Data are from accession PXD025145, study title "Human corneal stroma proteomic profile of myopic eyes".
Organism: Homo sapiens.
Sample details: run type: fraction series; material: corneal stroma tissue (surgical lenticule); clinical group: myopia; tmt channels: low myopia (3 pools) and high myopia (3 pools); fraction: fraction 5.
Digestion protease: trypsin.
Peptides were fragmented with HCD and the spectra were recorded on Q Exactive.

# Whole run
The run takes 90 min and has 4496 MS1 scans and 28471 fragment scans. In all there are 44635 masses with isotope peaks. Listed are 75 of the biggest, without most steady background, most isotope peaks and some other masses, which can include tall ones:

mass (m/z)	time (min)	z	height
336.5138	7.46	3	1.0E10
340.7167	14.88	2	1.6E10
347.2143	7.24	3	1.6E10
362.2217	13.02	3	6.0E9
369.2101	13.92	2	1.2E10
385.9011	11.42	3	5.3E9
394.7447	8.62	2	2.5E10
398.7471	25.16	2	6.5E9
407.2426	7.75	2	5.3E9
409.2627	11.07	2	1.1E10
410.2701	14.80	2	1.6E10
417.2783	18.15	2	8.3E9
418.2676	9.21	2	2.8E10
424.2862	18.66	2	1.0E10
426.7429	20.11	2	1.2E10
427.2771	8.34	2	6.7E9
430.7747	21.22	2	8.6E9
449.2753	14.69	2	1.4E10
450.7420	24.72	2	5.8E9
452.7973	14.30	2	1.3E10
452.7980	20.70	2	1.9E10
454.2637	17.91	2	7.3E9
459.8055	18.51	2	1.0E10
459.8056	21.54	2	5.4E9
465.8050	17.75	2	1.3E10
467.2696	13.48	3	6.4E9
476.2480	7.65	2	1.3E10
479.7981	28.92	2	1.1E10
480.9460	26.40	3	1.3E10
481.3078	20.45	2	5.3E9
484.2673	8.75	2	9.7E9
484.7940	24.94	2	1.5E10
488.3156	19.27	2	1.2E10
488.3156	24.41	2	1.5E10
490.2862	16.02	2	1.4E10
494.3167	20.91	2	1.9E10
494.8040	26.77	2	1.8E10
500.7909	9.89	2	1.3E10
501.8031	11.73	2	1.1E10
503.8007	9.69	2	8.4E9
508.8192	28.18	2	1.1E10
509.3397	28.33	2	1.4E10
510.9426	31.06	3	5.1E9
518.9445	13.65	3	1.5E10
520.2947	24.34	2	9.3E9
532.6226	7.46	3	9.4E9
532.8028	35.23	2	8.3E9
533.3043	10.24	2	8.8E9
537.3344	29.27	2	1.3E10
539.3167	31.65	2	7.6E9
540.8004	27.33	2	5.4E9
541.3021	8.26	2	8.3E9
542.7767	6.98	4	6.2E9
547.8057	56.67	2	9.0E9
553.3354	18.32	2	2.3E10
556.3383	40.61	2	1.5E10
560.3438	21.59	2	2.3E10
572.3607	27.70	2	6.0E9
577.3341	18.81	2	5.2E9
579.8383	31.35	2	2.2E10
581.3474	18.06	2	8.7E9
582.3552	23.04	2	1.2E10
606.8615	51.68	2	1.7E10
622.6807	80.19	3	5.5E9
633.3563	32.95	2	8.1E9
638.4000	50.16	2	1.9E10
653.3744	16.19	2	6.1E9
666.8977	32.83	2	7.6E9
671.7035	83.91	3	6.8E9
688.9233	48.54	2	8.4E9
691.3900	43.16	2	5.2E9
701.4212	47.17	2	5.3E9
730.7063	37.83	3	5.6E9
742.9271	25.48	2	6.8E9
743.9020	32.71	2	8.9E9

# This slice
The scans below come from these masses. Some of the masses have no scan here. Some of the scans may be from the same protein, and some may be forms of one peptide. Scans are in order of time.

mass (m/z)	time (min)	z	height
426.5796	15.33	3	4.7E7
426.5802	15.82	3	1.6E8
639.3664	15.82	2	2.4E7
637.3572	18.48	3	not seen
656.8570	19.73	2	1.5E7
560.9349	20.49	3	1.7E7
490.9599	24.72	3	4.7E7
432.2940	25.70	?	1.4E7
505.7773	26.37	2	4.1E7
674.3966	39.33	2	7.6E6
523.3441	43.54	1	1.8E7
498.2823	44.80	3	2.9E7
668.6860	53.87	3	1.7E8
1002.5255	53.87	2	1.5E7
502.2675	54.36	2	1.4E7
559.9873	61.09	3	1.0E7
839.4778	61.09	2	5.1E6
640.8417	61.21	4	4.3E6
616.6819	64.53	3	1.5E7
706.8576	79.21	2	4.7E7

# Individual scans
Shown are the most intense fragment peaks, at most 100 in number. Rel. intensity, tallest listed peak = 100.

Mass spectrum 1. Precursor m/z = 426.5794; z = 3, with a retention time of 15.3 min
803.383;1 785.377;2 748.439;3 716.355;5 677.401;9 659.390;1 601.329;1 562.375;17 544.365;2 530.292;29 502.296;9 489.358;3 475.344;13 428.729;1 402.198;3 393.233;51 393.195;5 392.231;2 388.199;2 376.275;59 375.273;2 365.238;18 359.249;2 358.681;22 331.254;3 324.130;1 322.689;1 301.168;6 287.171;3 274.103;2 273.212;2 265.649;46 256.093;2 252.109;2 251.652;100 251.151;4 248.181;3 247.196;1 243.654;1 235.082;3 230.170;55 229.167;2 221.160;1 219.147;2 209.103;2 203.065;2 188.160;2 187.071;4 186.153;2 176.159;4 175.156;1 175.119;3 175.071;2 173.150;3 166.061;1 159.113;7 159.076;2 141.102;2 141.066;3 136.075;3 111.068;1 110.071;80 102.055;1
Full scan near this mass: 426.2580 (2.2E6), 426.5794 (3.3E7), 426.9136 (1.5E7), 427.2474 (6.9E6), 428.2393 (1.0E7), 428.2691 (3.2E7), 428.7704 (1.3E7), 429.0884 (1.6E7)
Ion assignments: 376.275 -> y1 +K[+229.1629], 475.344 -> y2 +V, 562.375 -> y3 +S, 677.401 -> y4 +D, 748.439 -> y5 +A, 530.292 -> b2 +[+229.1629]-HY, 265.649 -> b2++, 601.329 -> b3 +A, 301.168 -> b3++, 716.355 -> b4 +D, 358.681 -> b4++, 803.383 -> b5 +S, 402.198 -> b5++, 359.249 -> y1-NH3, 544.365 -> y3-H2O, 659.390 -> y4-H2O, 785.377 -> b5-H2O, 393.195 -> b5-H2O++, 502.296 -> a2, 159.076 -> internal AD-CO, 175.071 -> internal DS-CO, 187.071 -> internal AD, 203.065 -> internal DS, 256.093 -> internal ADS-H2O, 274.103 -> internal ADS, 110.071 -> immonium H, 136.075 -> immonium Y, 230.170 -> tag ion
Hits:
1. [+229.1629]-HYADSVK[+229.1629] (prob. 0.85)
2. [+229.1629]-YHADSVK[+229.1629] (prob. 0.10)
The peaks leave doubt about the order of one residue pair.
Protein: Probable non-functional immunoglobulin heavy variable 3-35 (IGHV3-35, A0A0C4DH35)

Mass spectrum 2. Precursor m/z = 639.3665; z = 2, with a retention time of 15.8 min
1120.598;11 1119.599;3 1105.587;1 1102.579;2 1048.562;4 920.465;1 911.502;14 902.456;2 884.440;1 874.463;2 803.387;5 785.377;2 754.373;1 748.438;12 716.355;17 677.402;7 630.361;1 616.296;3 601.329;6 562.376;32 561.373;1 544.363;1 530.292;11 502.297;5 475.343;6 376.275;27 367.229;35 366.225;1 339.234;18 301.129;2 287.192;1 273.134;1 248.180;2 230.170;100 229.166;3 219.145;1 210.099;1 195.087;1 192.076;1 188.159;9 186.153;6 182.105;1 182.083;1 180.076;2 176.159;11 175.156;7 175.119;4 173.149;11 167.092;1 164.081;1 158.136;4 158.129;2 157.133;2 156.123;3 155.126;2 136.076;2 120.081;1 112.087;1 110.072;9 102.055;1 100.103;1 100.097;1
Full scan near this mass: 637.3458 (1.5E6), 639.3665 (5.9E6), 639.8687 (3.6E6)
The same neutral mass as scan 1, in a different charge state. Shared peaks include scan 1's b3, b4, b5, y1, y2, y3, y4 and y5.
Ion assignments: 376.275 -> y1 +K[+229.1629], 475.343 -> y2 +V, 562.376 -> y3 +S, 677.402 -> y4 +D, 748.438 -> y5 +A, 911.502 -> y6 +Y, 367.229 -> b1 +[+229.1629]-H, 530.292 -> b2 +Y, 601.329 -> b3 +A, 716.355 -> b4 +D, 803.387 -> b5 +S, 902.456 -> b6 +V, 544.363 -> y3-H2O, 785.377 -> b5-H2O, 884.440 -> b6-H2O, 339.234 -> a1, 502.297 -> a2, 874.463 -> a6, 630.361 -> parent-H2O++, 110.072 -> immonium H, 136.076 -> immonium Y, 230.170 -> tag ion
Hits:
1. [+229.1629]-HYADSVK[+229.1629] (prob. 0.99)
Protein: Probable non-functional immunoglobulin heavy variable 3-35 (IGHV3-35, A0A0C4DH35)

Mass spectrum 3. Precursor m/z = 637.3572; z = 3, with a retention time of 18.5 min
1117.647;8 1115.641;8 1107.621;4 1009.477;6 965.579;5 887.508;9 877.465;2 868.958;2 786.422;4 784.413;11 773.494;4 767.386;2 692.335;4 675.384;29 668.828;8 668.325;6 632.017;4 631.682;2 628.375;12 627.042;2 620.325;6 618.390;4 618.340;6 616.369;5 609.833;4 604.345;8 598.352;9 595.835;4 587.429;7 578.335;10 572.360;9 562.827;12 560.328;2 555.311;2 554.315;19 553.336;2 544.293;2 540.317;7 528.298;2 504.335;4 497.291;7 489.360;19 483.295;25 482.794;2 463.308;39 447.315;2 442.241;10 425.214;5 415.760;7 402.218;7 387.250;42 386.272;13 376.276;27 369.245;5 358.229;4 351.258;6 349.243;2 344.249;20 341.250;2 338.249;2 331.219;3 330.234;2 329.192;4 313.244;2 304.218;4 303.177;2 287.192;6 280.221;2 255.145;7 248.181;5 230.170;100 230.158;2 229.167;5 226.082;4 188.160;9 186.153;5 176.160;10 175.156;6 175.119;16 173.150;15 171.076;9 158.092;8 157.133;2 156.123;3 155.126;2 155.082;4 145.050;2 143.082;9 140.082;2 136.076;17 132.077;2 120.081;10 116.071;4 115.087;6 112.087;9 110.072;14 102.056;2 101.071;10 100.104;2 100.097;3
Ion assignments: 376.276 -> y1 +K[+229.1629], 463.308 -> y2 +S, 578.335 -> y3 +D, 675.384 -> y4 +P, 587.429 -> b1 +[+229.1629]-K[+229.1629], 773.494 -> b3 +AD, 387.250 -> b3++, 415.760 -> b4++ +G, 497.291 -> b5++ +Y, 1107.621 -> b6 +N, 554.315 -> b6++, 618.340 -> b7++ +Q, 560.328 -> y3-H2O, 329.192 -> y4-H2O++, 786.422 -> y5-NH3, 609.833 -> b7-NH3++, 631.682 -> parent-NH3+++, 101.071 -> immonium Q, 136.076 -> immonium Y, 230.170 -> tag ion
Hits:
1. [+229.1629]-K[+229.1629]ADGYNQPDSK[+229.1629] (prob. 0.99)
Protein: Heterogeneous nuclear ribonucleoprotein Q (SYNCRIP, O60506) (or a close relative)

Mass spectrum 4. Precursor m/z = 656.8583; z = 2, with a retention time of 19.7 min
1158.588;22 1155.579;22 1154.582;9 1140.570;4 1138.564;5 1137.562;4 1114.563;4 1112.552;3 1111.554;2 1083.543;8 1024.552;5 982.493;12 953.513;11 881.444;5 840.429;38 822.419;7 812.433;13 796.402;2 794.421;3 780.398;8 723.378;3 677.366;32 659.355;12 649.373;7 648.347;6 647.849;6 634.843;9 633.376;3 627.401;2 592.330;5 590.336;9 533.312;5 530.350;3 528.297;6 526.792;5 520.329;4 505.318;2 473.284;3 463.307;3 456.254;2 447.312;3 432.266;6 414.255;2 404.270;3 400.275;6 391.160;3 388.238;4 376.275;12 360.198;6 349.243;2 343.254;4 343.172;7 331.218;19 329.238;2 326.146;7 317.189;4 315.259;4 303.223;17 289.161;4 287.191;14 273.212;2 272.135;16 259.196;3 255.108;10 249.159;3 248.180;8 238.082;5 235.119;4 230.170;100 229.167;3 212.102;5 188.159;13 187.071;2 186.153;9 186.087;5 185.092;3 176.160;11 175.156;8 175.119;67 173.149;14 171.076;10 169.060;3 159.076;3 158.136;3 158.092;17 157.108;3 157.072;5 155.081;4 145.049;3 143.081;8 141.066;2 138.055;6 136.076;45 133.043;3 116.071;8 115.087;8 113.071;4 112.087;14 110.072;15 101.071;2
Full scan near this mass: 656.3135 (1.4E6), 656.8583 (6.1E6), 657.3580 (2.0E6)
Ion assignments: 175.119 -> y1 +R, 289.161 -> y2 +N, 360.198 -> y3 +A, 473.284 -> y4 +I, 723.378 -> y6 +SY, 780.398 -> y7 +G, 881.444 -> y8 +T, 982.493 -> y9 +T, 331.218 -> b1 +[+229.1629]-T, 432.266 -> b2 +T, 533.312 -> b3 +T, 590.336 -> b4 +G, 677.366 -> b5 +S, 840.429 -> b6 +Y, 953.513 -> b7 +I, 1024.552 -> b8 +A, 157.108 -> y1-H2O, 158.092 -> y1-NH3, 272.135 -> y2-NH3, 343.172 -> y3-NH3, 456.254 -> y4-NH3, 414.255 -> b2-H2O, 659.355 -> b5-H2O, 822.419 -> b6-H2O, 303.223 -> a1, 404.270 -> a2, 505.318 -> a3, 649.373 -> a5, 812.433 -> a6, 647.849 -> parent-H2O++, 648.347 -> parent-NH3++, 141.066 -> internal TG-H2O, 159.076 -> internal TG, 186.087 -> internal AN, 112.087 -> immonium R-NH3, 136.076 -> immonium Y, 230.170 -> tag ion
Hits:
1. [+229.1629]-TTTGSYIANR (prob. 0.99)
Protein: Proteasome subunit beta type-6 (PSMB6, P28072)

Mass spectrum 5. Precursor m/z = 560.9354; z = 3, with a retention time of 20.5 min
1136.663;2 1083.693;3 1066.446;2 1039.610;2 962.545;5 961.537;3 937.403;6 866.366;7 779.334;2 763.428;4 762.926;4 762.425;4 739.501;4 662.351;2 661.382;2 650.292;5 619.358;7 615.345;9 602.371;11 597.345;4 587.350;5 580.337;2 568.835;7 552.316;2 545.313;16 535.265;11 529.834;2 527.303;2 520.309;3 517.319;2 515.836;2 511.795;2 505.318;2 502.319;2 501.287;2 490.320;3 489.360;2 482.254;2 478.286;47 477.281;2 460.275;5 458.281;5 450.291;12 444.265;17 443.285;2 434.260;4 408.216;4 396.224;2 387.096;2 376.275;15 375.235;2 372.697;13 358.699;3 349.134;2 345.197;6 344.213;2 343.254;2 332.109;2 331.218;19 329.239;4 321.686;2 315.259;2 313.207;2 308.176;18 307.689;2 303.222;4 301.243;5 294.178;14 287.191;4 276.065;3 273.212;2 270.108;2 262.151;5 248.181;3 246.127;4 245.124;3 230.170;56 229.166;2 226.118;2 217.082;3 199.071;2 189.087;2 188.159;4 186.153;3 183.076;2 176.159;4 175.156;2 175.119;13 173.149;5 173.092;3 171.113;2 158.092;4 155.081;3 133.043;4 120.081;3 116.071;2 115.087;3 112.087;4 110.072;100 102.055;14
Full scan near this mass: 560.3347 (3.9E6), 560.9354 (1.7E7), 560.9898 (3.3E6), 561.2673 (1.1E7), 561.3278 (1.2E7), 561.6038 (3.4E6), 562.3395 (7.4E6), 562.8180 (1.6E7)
Ion assignments: 175.119 -> y1 +R, 262.151 -> y2 +S, 375.235 -> y3 +I, 535.265 -> y4 +C[+57.0215], 650.292 -> y5 +D, 779.334 -> y6 +E, 866.366 -> y7 +S, 937.403 -> y8 +A, 1066.446 -> y9 +E, 331.218 -> b1 +[+229.1629]-T, 478.286 -> b2 +F, 615.345 -> b3 +H, 308.176 -> b3++, 372.697 -> b4++ +E, 408.216 -> b5++ +A, 158.092 -> y1-NH3, 245.124 -> y2-NH3, 460.275 -> b2-H2O, 303.222 -> a1, 450.291 -> a2, 587.350 -> a3, 189.087 -> internal SE-CO, 199.071 -> internal SE-H2O, 217.082 -> internal SE, 276.065 -> internal DC[+57.0215], 332.109 -> internal SED, 102.055 -> immonium E, 110.072 -> immonium H, 112.087 -> immonium R-NH3, 120.081 -> immonium F, 133.043 -> immonium C(cam), 230.170 -> tag ion
Hits:
1. [+229.1629]-TFHEASEDC[+57.0215]ISR (prob. 0.99)
Protein: Tetranectin (CLEC3B, P05452)

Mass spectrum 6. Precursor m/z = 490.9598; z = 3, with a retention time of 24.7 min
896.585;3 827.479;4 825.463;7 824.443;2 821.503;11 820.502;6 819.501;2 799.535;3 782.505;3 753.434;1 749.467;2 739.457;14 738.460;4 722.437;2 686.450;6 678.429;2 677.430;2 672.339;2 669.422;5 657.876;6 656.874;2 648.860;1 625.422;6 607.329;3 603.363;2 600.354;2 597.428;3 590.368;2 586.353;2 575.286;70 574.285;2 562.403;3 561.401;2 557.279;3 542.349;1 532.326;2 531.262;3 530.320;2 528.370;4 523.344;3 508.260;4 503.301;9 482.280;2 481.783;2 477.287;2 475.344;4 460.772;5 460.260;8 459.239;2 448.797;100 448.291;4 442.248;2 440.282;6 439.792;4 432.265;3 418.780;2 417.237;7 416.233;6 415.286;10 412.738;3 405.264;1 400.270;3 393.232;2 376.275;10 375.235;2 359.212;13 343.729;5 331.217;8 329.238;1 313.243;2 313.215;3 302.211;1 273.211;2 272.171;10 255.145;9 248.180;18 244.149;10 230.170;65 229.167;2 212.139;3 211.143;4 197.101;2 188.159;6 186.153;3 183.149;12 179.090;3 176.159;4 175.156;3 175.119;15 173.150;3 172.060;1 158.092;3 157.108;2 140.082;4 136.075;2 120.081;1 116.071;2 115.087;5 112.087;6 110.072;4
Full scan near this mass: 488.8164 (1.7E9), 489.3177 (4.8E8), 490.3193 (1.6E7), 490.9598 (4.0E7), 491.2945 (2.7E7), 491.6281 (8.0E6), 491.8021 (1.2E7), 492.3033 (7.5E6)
Ion assignments: 175.119 -> y1 +R, 272.171 -> y2 +P, 686.450 -> y4 +GK[+229.1629], 343.729 -> y4++, 799.535 -> y5 +L, 400.270 -> y5++, 896.585 -> y6 +P, 448.797 -> y6++, 359.212 -> b1 +[+229.1629]-E, 460.260 -> b2 +T, 575.286 -> b3 +D, 672.339 -> b4 +P, 600.354 -> b7++ +LGK[+229.1629], 157.108 -> y1-H2O, 158.092 -> y1-NH3, 255.145 -> y2-NH3, 669.422 -> y4-NH3, 782.505 -> y5-NH3, 440.282 -> y6-NH3++, 442.248 -> b2-H2O, 557.279 -> b3-H2O, 331.217 -> a1, 432.265 -> a2, 183.149 -> internal PL-CO, 211.143 -> internal PL, 415.286 -> internal GK[+229.1629], 528.370 -> internal LGK[+229.1629], 625.422 -> internal PLGK[+229.1629], 112.087 -> immonium R-NH3, 230.170 -> tag ion
Hits:
1. [+229.1629]-ETDPLGK[+229.1629]PR (prob. 0.99)
Protein: Target of Nesh-SH3 (ABI3BP, Q7Z7G0)

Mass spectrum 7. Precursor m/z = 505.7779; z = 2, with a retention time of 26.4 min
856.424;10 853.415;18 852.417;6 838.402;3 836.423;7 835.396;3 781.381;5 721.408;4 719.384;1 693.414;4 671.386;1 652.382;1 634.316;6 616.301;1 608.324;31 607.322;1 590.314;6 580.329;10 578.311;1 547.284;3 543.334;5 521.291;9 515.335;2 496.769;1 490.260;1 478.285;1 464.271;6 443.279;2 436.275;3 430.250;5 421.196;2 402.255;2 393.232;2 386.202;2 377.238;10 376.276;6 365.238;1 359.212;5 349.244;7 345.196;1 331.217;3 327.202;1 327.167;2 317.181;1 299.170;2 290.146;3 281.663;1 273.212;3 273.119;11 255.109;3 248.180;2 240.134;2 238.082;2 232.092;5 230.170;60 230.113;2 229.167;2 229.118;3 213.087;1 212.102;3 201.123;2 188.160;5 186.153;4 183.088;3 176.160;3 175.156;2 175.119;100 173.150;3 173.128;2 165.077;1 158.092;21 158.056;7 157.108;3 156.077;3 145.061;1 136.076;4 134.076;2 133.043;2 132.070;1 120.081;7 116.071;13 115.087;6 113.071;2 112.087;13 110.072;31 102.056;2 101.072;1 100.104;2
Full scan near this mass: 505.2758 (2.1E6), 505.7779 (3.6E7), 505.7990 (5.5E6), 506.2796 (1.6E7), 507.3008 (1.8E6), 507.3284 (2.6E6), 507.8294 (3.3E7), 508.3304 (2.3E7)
Ion assignments: 175.119 -> y1 +R, 290.146 -> y2 +D, 490.260 -> y4 +SL, 547.284 -> y5 +G, 634.316 -> y6 +S, 377.238 -> b1 +[+229.1629]-F, 464.271 -> b2 +S, 521.291 -> b3 +G, 608.324 -> b4 +S, 721.408 -> b5 +L, 157.108 -> y1-H2O, 158.092 -> y1-NH3, 273.119 -> y2-NH3, 386.202 -> y3-NH3, 616.301 -> y6-H2O, 590.314 -> b4-H2O, 349.244 -> a1, 436.275 -> a2, 580.329 -> a4, 693.414 -> a5, 496.769 -> parent-H2O++, 145.061 -> internal SG, 173.128 -> internal SL-CO, 201.123 -> internal SL, 229.118 -> internal LD, 232.092 -> internal SGS, 112.087 -> immonium R-NH3, 120.081 -> immonium F, 230.170 -> tag ion
Hits:
1. [+229.1629]-FSGSLDR (prob. 0.99)
Protein: Isoform 2 of Protocadherin gamma-C5 (PCDHGC5, Q9Y5F6-2)

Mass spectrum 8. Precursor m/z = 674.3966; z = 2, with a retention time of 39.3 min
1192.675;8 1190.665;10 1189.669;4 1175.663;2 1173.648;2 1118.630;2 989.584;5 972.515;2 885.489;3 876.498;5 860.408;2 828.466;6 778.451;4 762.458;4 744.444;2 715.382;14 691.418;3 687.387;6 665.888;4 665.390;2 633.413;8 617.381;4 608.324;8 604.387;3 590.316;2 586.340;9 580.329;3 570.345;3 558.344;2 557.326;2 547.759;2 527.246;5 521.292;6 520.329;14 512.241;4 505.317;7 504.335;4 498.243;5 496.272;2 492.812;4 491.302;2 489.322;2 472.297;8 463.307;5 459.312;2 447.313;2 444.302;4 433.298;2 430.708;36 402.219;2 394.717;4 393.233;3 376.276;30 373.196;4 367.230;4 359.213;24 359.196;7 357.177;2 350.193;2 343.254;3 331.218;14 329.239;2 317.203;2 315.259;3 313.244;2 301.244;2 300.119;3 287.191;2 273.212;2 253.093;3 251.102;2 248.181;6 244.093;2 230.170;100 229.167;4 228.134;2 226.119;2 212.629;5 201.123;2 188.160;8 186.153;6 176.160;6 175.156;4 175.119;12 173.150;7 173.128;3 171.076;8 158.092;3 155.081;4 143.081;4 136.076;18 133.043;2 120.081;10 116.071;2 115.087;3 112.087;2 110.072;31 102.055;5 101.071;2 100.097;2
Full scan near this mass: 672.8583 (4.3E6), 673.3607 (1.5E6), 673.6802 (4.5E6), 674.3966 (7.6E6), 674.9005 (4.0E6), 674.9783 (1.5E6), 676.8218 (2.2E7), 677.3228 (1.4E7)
Ion assignments: 376.276 -> y1 +K[+229.1629], 463.307 -> y2 +S, 520.329 -> y3 +G, 633.413 -> y4 +L, 762.458 -> y5 +E, 876.498 -> y6 +N, 989.584 -> y7 +L, 359.213 -> b1 +[+229.1629]-E, 472.297 -> b2 +L, 586.340 -> b3 +N, 715.382 -> b4 +E, 828.466 -> b5 +L, 885.489 -> b6 +G, 972.515 -> b7 +S, 744.444 -> y5-H2O, 331.218 -> a1, 444.302 -> a2, 558.344 -> a3, 687.387 -> a4, 665.390 -> parent-H2O++, 665.888 -> parent-NH3++, 357.177 -> internal LNE, 102.055 -> immonium E, 230.170 -> tag ion
Hits:
1. [+229.1629]-ELNELGSK[+229.1629] (prob. 0.99)
Protein: Complement C2 (C2, P06681)

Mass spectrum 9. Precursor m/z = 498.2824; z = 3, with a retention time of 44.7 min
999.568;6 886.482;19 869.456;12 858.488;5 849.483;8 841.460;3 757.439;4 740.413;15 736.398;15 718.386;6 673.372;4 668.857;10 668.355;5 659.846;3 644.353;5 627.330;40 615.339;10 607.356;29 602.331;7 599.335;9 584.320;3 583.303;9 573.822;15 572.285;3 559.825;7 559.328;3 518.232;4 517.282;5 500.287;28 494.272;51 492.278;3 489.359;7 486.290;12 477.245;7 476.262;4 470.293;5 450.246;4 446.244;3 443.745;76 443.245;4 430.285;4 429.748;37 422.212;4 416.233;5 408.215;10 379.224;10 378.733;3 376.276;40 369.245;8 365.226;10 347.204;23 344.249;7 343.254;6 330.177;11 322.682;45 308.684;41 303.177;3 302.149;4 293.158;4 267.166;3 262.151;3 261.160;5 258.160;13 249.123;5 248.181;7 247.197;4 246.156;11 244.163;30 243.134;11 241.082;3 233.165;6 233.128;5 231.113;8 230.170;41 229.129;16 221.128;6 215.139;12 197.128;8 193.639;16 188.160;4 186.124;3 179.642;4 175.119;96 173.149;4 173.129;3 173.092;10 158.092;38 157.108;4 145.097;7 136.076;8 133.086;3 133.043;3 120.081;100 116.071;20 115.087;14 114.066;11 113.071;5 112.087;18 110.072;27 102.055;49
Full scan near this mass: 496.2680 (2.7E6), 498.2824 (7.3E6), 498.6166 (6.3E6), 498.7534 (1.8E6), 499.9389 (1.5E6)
Ion assignments: 175.119 -> y1 +R, 246.156 -> y2 +A, 347.204 -> y3 +T, 494.272 -> y4 +F, 607.356 -> y5 +I, 736.398 -> y6 +E, 849.483 -> y7 +L, 193.639 -> b1++ +[+229.1629]-R, 258.160 -> b2++ +E, 644.353 -> b3 +E, 322.682 -> b3++, 757.439 -> b4 +L, 379.224 -> b4++, 886.482 -> b5 +E, 443.745 -> b5++, 999.568 -> b6 +I, 500.287 -> b6++, 573.822 -> b7++ +F, 157.108 -> y1-H2O, 158.092 -> y1-NH3, 229.129 -> y2-NH3, 330.177 -> y3-NH3, 476.262 -> y4-H2O, 477.245 -> y4-NH3, 718.386 -> y6-H2O, 627.330 -> b3-NH3, 740.413 -> b4-NH3, 869.456 -> b5-NH3, 615.339 -> b8-H2O++, 858.488 -> a5, 492.278 -> parent-H2O+++, 145.097 -> internal TA-CO, 173.092 -> internal TA, 215.139 -> internal EL-CO, 221.128 -> internal FT-CO, 231.113 -> internal FT-H2O, 233.165 -> internal IF-CO, 243.134 -> internal EL, 249.123 -> internal FT, 261.160 -> internal IF, 102.055 -> immonium E, 112.087 -> immonium R-NH3, 120.081 -> immonium F, 230.170 -> tag ion
Hits:
1. [+229.1629]-REELEIFTAR (prob. 0.99)
Protein: Glycoprotein hormone alpha-2 (GPHA2, Q96T91)

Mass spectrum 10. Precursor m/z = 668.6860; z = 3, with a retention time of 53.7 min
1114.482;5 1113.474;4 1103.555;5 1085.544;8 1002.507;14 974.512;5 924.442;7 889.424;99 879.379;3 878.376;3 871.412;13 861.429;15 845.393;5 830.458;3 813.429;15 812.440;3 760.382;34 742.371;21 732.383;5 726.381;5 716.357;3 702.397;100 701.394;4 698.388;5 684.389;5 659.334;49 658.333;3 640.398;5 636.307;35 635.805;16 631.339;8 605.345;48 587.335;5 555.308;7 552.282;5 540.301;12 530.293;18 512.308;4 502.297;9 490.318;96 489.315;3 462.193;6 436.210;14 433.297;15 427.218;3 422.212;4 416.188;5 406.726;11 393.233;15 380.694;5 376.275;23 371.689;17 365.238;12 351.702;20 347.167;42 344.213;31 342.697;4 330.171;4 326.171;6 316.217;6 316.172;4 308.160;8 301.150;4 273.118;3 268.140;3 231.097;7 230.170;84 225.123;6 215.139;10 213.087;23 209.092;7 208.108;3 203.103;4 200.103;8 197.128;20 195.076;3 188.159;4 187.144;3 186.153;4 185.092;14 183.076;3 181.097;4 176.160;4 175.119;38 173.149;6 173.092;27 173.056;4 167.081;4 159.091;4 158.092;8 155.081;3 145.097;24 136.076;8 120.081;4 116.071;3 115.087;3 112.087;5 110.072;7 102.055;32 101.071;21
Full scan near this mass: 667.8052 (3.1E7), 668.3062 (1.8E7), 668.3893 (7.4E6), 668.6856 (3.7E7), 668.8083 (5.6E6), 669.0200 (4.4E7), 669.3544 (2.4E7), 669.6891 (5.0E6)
Ion assignments: 376.275 -> y1 +K[+229.1629], 433.297 -> y2 +G, 490.318 -> y3 +G, 605.345 -> y4 +D, 702.397 -> y5 +P, 351.702 -> y5++, 830.458 -> y6 +Q, 344.213 -> b1 +[+229.1629]-N, 530.293 -> b2 +W, 659.334 -> b3 +E, 760.382 -> b4 +T, 889.424 -> b5 +E, 1002.507 -> b6 +I, 1103.555 -> b7 +T, 587.335 -> y4-H2O, 684.389 -> y5-H2O, 342.697 -> y5-H2O++, 812.440 -> y6-H2O, 813.429 -> y6-NH3, 406.726 -> y6-H2O++, 742.371 -> b4-H2O, 871.412 -> b5-H2O, 1085.544 -> b7-H2O, 316.217 -> a1, 502.297 -> a2, 631.339 -> a3, 732.383 -> a4, 861.429 -> a5, 974.512 -> a6, 145.097 -> internal TA-CO, 155.081 -> internal TA-H2O, 173.056 -> internal DG, 173.092 -> internal TA, 185.092 -> internal PD-CO, 187.144 -> internal IT-CO, 197.128 -> internal IT-H2O, 200.103 -> internal AQ, 203.103 -> internal ET-CO, 213.087 -> internal PD, 215.139 -> internal IT, 231.097 -> internal ET, 301.150 -> internal TAQ, 101.071 -> immonium Q, 102.055 -> immonium E, 159.091 -> immonium W, 230.170 -> tag ion
Hits:
1. [+229.1629]-NWETEITAQPDGGK[+229.1629] (prob. 0.99)
Protein: Tetranectin (CLEC3B, P05452)

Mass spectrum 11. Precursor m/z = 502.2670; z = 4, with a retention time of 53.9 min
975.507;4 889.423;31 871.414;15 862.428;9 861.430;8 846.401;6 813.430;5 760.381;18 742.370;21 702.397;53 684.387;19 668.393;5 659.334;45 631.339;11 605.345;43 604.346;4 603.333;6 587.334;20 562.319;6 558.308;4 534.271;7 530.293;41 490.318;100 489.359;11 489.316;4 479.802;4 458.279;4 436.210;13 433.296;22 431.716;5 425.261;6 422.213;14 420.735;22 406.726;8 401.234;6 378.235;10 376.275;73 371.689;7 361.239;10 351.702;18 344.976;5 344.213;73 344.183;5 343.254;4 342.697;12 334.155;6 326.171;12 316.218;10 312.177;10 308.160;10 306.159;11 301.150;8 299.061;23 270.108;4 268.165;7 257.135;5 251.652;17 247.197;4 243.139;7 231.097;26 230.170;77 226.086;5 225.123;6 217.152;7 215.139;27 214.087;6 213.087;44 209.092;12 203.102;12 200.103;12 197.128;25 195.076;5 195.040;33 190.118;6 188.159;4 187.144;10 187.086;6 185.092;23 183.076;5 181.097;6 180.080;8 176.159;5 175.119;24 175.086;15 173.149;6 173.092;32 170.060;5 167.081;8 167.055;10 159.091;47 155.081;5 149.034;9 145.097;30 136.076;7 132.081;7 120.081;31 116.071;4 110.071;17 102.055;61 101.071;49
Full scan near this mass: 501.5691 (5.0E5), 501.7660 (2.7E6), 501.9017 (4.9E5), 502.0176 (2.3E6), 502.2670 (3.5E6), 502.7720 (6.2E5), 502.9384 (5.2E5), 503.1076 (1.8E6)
Ion assignments: 376.275 -> y1 +K[+229.1629], 433.296 -> y2 +G, 217.152 -> y2++, 490.318 -> y3 +G, 605.345 -> y4 +D, 702.397 -> y5 +P, 351.702 -> y5++, 344.213 -> b1 +[+229.1629]-N, 530.293 -> b2 +W, 659.334 -> b3 +E, 760.381 -> b4 +T, 889.423 -> b5 +E, 587.334 -> y4-H2O, 684.387 -> y5-H2O, 342.697 -> y5-H2O++, 813.430 -> y6-NH3, 406.726 -> y6-H2O++, 742.370 -> b4-H2O, 871.414 -> b5-H2O, 316.218 -> a1, 631.339 -> a3, 861.430 -> a5, 145.097 -> internal TA-CO, 155.081 -> internal TA-H2O, 173.092 -> internal TA, 185.092 -> internal PD-CO, 187.144 -> internal IT-CO, 197.128 -> internal IT-H2O, 200.103 -> internal AQ, 203.102 -> internal ET-CO, 213.087 -> internal PD, 215.139 -> internal IT, 231.097 -> internal ET, 270.108 -> internal PDG, 301.150 -> internal TAQ, 326.171 -> internal TEI-H2O, 344.183 -> internal TEI, 101.071 -> immonium Q, 102.055 -> immonium E, 159.091 -> immonium W, 230.170 -> tag ion, 214.087 -> internal PD isotope, 862.428 -> a5 isotope
Hits:
1. [+229.1629]-NWETEITAQPDGGK[+229.1629] selected as M+2 (prob. 0.99)
Protein: Tetranectin (CLEC3B, P05452)

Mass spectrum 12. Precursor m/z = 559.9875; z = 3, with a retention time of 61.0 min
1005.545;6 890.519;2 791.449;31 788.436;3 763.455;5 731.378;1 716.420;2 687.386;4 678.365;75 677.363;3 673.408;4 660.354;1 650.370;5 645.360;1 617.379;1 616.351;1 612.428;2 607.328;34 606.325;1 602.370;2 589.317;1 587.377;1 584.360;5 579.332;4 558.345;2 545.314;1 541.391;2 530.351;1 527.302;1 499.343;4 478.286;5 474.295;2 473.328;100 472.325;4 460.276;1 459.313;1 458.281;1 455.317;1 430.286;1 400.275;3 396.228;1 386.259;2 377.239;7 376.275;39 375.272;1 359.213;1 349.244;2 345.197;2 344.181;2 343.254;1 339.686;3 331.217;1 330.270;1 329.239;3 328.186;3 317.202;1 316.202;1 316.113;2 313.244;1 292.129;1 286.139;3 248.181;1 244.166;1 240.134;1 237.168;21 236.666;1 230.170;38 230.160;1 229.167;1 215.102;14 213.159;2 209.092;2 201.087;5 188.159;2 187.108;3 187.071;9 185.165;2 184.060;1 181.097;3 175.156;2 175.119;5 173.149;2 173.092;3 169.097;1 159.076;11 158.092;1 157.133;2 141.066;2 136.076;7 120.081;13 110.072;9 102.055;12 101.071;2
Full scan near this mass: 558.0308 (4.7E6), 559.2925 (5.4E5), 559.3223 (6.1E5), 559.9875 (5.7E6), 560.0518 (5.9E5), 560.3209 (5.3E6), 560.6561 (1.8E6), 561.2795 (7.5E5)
Ion assignments: 376.275 -> y1 +K[+229.1629], 473.328 -> y2 +P, 237.168 -> y2++, 602.370 -> y3 +E, 673.408 -> y4 +A, 788.436 -> y5 +D, 377.239 -> b1 +[+229.1629]-F, 478.286 -> b2 +T, 607.328 -> b3 +E, 678.365 -> b4 +A, 791.449 -> b5 +I, 890.519 -> b6 +V, 1005.545 -> b7 +D, 455.317 -> y2-H2O, 584.360 -> y3-H2O, 460.276 -> b2-H2O, 589.317 -> b3-H2O, 660.354 -> b4-H2O, 349.244 -> a1, 579.332 -> a3, 650.370 -> a4, 763.455 -> a5, 159.076 -> internal DA-CO, 173.092 -> internal EA-CO, 185.165 -> internal IV-CO, 187.071 -> internal DA, 187.108 -> internal VD-CO, 201.087 -> internal EA, 213.159 -> internal IV, 215.102 -> internal VD, 286.139 -> internal VDA, 316.113 -> internal DAE, 328.186 -> internal IVD, 102.055 -> immonium E, 120.081 -> immonium F, 230.170 -> tag ion
Hits:
1. [+229.1629]-FTEAIVDAEPK[+229.1629] (prob. 0.99)
Protein: Target of Nesh-SH3 (ABI3BP, Q7Z7G0)

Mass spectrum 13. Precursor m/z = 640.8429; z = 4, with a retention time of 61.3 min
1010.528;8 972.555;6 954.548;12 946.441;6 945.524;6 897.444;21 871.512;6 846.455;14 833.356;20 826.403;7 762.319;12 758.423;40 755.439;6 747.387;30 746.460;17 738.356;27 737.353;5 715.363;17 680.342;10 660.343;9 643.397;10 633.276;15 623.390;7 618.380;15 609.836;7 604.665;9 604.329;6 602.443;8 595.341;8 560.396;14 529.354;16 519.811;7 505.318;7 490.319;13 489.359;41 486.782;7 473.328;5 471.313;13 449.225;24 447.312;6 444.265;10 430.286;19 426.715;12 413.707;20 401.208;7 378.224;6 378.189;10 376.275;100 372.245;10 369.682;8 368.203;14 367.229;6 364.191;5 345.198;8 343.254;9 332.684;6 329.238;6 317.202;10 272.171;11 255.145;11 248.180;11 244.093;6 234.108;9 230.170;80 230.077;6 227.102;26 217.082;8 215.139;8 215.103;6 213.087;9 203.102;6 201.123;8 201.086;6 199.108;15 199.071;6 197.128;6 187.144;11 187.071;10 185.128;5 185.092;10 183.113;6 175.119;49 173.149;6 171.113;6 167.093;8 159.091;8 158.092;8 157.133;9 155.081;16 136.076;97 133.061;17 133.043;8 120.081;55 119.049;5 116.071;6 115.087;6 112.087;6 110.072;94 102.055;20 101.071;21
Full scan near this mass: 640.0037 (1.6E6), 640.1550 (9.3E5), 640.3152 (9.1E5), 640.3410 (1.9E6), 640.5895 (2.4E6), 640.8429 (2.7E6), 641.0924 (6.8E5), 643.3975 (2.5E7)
Ion assignments: 376.275 -> y1 +K[+229.1629], 489.359 -> y2 +L, 560.396 -> y3 +A, 746.460 -> y5 +GE, 367.229 -> b1 +[+229.1629]-H, 595.341 -> b3 +ID, 378.189 -> b4++ +C[+57.0215], 826.403 -> b5 +A, 413.707 -> b5++, 897.444 -> b6 +A, 449.225 -> b6++, 1010.528 -> b7 +I, 737.353 -> b11++, 102.055 -> immonium E, 110.072 -> immonium H, 133.043 -> immonium C(cam), 136.076 -> immonium Y, 230.170 -> tag ion
Hits:
1. [+229.1629]-HIDC[+57.0215]AAIYGNEPEIGEALK[+229.1629] selected as M+2 (prob. 0.99)
Protein: Aldo-keto reductase family 1 member A1 (AKR1A1, P14550)

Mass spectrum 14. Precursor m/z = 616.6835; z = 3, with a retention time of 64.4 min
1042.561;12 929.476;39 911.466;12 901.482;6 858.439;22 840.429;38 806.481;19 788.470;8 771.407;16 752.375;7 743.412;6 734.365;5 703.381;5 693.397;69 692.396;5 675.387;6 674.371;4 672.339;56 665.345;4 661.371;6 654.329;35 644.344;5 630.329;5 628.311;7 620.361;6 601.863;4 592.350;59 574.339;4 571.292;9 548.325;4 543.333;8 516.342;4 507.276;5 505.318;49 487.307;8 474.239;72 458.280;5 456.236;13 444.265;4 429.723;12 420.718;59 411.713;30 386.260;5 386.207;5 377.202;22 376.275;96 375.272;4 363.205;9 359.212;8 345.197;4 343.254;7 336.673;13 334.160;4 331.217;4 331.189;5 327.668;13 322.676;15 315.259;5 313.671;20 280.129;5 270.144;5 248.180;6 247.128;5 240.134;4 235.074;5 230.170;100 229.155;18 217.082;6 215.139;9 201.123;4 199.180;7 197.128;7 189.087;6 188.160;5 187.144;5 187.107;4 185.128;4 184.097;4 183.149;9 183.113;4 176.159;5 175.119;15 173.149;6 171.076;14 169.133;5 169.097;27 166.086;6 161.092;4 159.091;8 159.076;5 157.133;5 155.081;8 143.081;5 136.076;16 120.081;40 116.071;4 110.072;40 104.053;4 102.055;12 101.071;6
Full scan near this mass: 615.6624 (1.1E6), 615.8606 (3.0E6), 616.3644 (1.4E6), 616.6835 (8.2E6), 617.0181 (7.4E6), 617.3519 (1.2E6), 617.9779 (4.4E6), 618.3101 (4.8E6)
Ion assignments: 376.275 -> y1 +K[+229.1629], 505.318 -> y2 +E, 592.350 -> y3 +S, 693.397 -> y4 +T, 806.481 -> y5 +L, 359.212 -> b1 +[+229.1629]-E, 474.239 -> b2 +D, 571.292 -> b3 +P, 672.339 -> b4 +T, 771.407 -> b5 +V, 858.439 -> b6 +S, 929.476 -> b7 +A, 1042.561 -> b8 +L, 487.307 -> y2-H2O, 574.339 -> y3-H2O, 675.387 -> y4-H2O, 788.470 -> y5-H2O, 654.329 -> b4-H2O, 840.429 -> b6-H2O, 911.466 -> b7-H2O, 331.217 -> a1, 644.344 -> a4, 743.412 -> a5, 901.482 -> a7, 157.133 -> internal AL-CO, 159.076 -> internal SA, 161.092 -> internal TS-CO, 169.097 -> internal VS-H2O, 171.076 -> internal TS-H2O, 183.113 -> internal TV-H2O, 185.128 -> internal AL, 187.107 -> internal VS, 187.144 -> internal LT-CO, 189.087 -> internal TS, 197.128 -> internal LT-H2O, 201.123 -> internal TV, 215.139 -> internal LT, 217.082 -> internal SE, 102.055 -> immonium E, 230.170 -> tag ion
Hits:
1. [+229.1629]-EDPTVSALLTSEK[+229.1629] (prob. 0.99)
Protein: Glutathione S-transferase omega-1 (GSTO1, P78417)

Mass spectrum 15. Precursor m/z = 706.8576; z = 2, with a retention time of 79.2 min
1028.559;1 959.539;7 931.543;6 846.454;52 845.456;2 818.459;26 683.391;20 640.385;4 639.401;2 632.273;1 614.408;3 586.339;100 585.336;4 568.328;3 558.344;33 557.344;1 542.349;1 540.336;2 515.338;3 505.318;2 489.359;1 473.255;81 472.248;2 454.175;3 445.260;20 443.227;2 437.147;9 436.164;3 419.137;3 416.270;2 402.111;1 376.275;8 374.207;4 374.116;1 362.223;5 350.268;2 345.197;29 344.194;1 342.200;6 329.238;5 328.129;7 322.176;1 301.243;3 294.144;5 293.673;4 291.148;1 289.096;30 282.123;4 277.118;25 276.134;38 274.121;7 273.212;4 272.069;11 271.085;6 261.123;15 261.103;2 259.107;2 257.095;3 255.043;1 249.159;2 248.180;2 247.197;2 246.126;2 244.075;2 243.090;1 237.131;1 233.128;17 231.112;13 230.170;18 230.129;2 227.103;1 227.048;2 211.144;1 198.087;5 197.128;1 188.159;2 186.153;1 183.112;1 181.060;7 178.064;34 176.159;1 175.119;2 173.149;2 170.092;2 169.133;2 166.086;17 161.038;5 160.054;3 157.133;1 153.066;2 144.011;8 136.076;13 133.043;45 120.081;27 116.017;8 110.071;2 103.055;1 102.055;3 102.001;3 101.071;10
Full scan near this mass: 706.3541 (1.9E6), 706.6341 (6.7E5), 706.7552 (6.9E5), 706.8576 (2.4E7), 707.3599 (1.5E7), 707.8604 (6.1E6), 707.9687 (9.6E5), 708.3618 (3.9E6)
Ion assignments: 166.086 -> y1 +F, 294.144 -> y2 +Q, 454.175 -> y3 +C[+57.0215], 345.197 -> b1 +[+229.1629]-D, 473.255 -> b2 +Q, 586.339 -> b3 +L, 683.391 -> b4 +P, 846.454 -> b5 +Y, 959.539 -> b6 +I, 276.134 -> y2-H2O, 277.118 -> y2-NH3, 436.164 -> y3-H2O, 437.147 -> y3-NH3, 568.328 -> b3-H2O, 445.260 -> a2, 558.344 -> a3, 818.459 -> a5, 931.543 -> a6, 211.144 -> internal LP, 233.128 -> internal PY-CO, 246.126 -> internal IC[+57.0215]-CO, 261.103 -> internal C[+57.0215]Q-CO, 261.123 -> internal PY, 274.121 -> internal IC[+57.0215], 289.096 -> internal C[+57.0215]Q, 374.207 -> internal LPY, 101.071 -> immonium Q, 120.081 -> immonium F, 133.043 -> immonium C(cam), 136.076 -> immonium Y, 230.170 -> tag ion
Hits:
1. [+229.1629]-DQLPYIC[+57.0215]QF (prob. 0.99)
Protein: Tetranectin (CLEC3B, P05452)

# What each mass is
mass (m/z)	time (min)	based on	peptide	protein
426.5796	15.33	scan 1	[+229.1629]-HYADSVK[+229.1629]	IGHV3-35
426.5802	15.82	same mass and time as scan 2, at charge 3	[+229.1629]-HYADSVK[+229.1629]	IGHV3-35
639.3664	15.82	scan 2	[+229.1629]-HYADSVK[+229.1629]	IGHV3-35
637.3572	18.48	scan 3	[+229.1629]-K[+229.1629]ADGYNQPDSK[+229.1629]	SYNCRIP (or a close relative)
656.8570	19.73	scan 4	[+229.1629]-TTTGSYIANR	PSMB6
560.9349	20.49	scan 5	[+229.1629]-TFHEASEDC[+57.0215]ISR	CLEC3B
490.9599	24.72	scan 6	[+229.1629]-ETDPLGK[+229.1629]PR	ABI3BP
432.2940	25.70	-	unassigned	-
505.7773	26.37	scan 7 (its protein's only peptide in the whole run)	[+229.1629]-FSGSLDR	PCDHGC5 (rests on one peptide)
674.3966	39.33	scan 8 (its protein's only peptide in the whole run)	[+229.1629]-ELNELGSK[+229.1629]	C2 (rests on one peptide)
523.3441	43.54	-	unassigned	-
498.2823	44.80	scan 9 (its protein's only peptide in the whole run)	[+229.1629]-REELEIFTAR	GPHA2 (rests on one peptide)
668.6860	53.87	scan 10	[+229.1629]-NWETEITAQPDGGK[+229.1629]	CLEC3B
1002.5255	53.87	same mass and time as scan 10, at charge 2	[+229.1629]-NWETEITAQPDGGK[+229.1629]	CLEC3B
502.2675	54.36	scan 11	[+229.1629]-NWETEITAQPDGGK[+229.1629] selected as M+2	CLEC3B
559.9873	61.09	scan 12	[+229.1629]-FTEAIVDAEPK[+229.1629]	ABI3BP
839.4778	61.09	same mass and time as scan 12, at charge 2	[+229.1629]-FTEAIVDAEPK[+229.1629]	ABI3BP
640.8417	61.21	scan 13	[+229.1629]-HIDC[+57.0215]AAIYGNEPEIGEALK[+229.1629] selected as M+2	AKR1A1
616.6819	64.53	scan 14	[+229.1629]-EDPTVSALLTSEK[+229.1629]	GSTO1
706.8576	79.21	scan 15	[+229.1629]-DQLPYIC[+57.0215]QF	CLEC3B

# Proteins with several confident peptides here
- Scans 5, 10, 11 and 15: 3 peptides of Tetranectin (CLEC3B, P05452). These scans cover residues 90-101, 156-169 and 191-199 of its 202 residues.
- Scans 6 and 12: 2 peptides of Target of Nesh-SH3 (ABI3BP, Q7Z7G0). These scans cover residues 81-91 and 782-790 of its 1068 residues.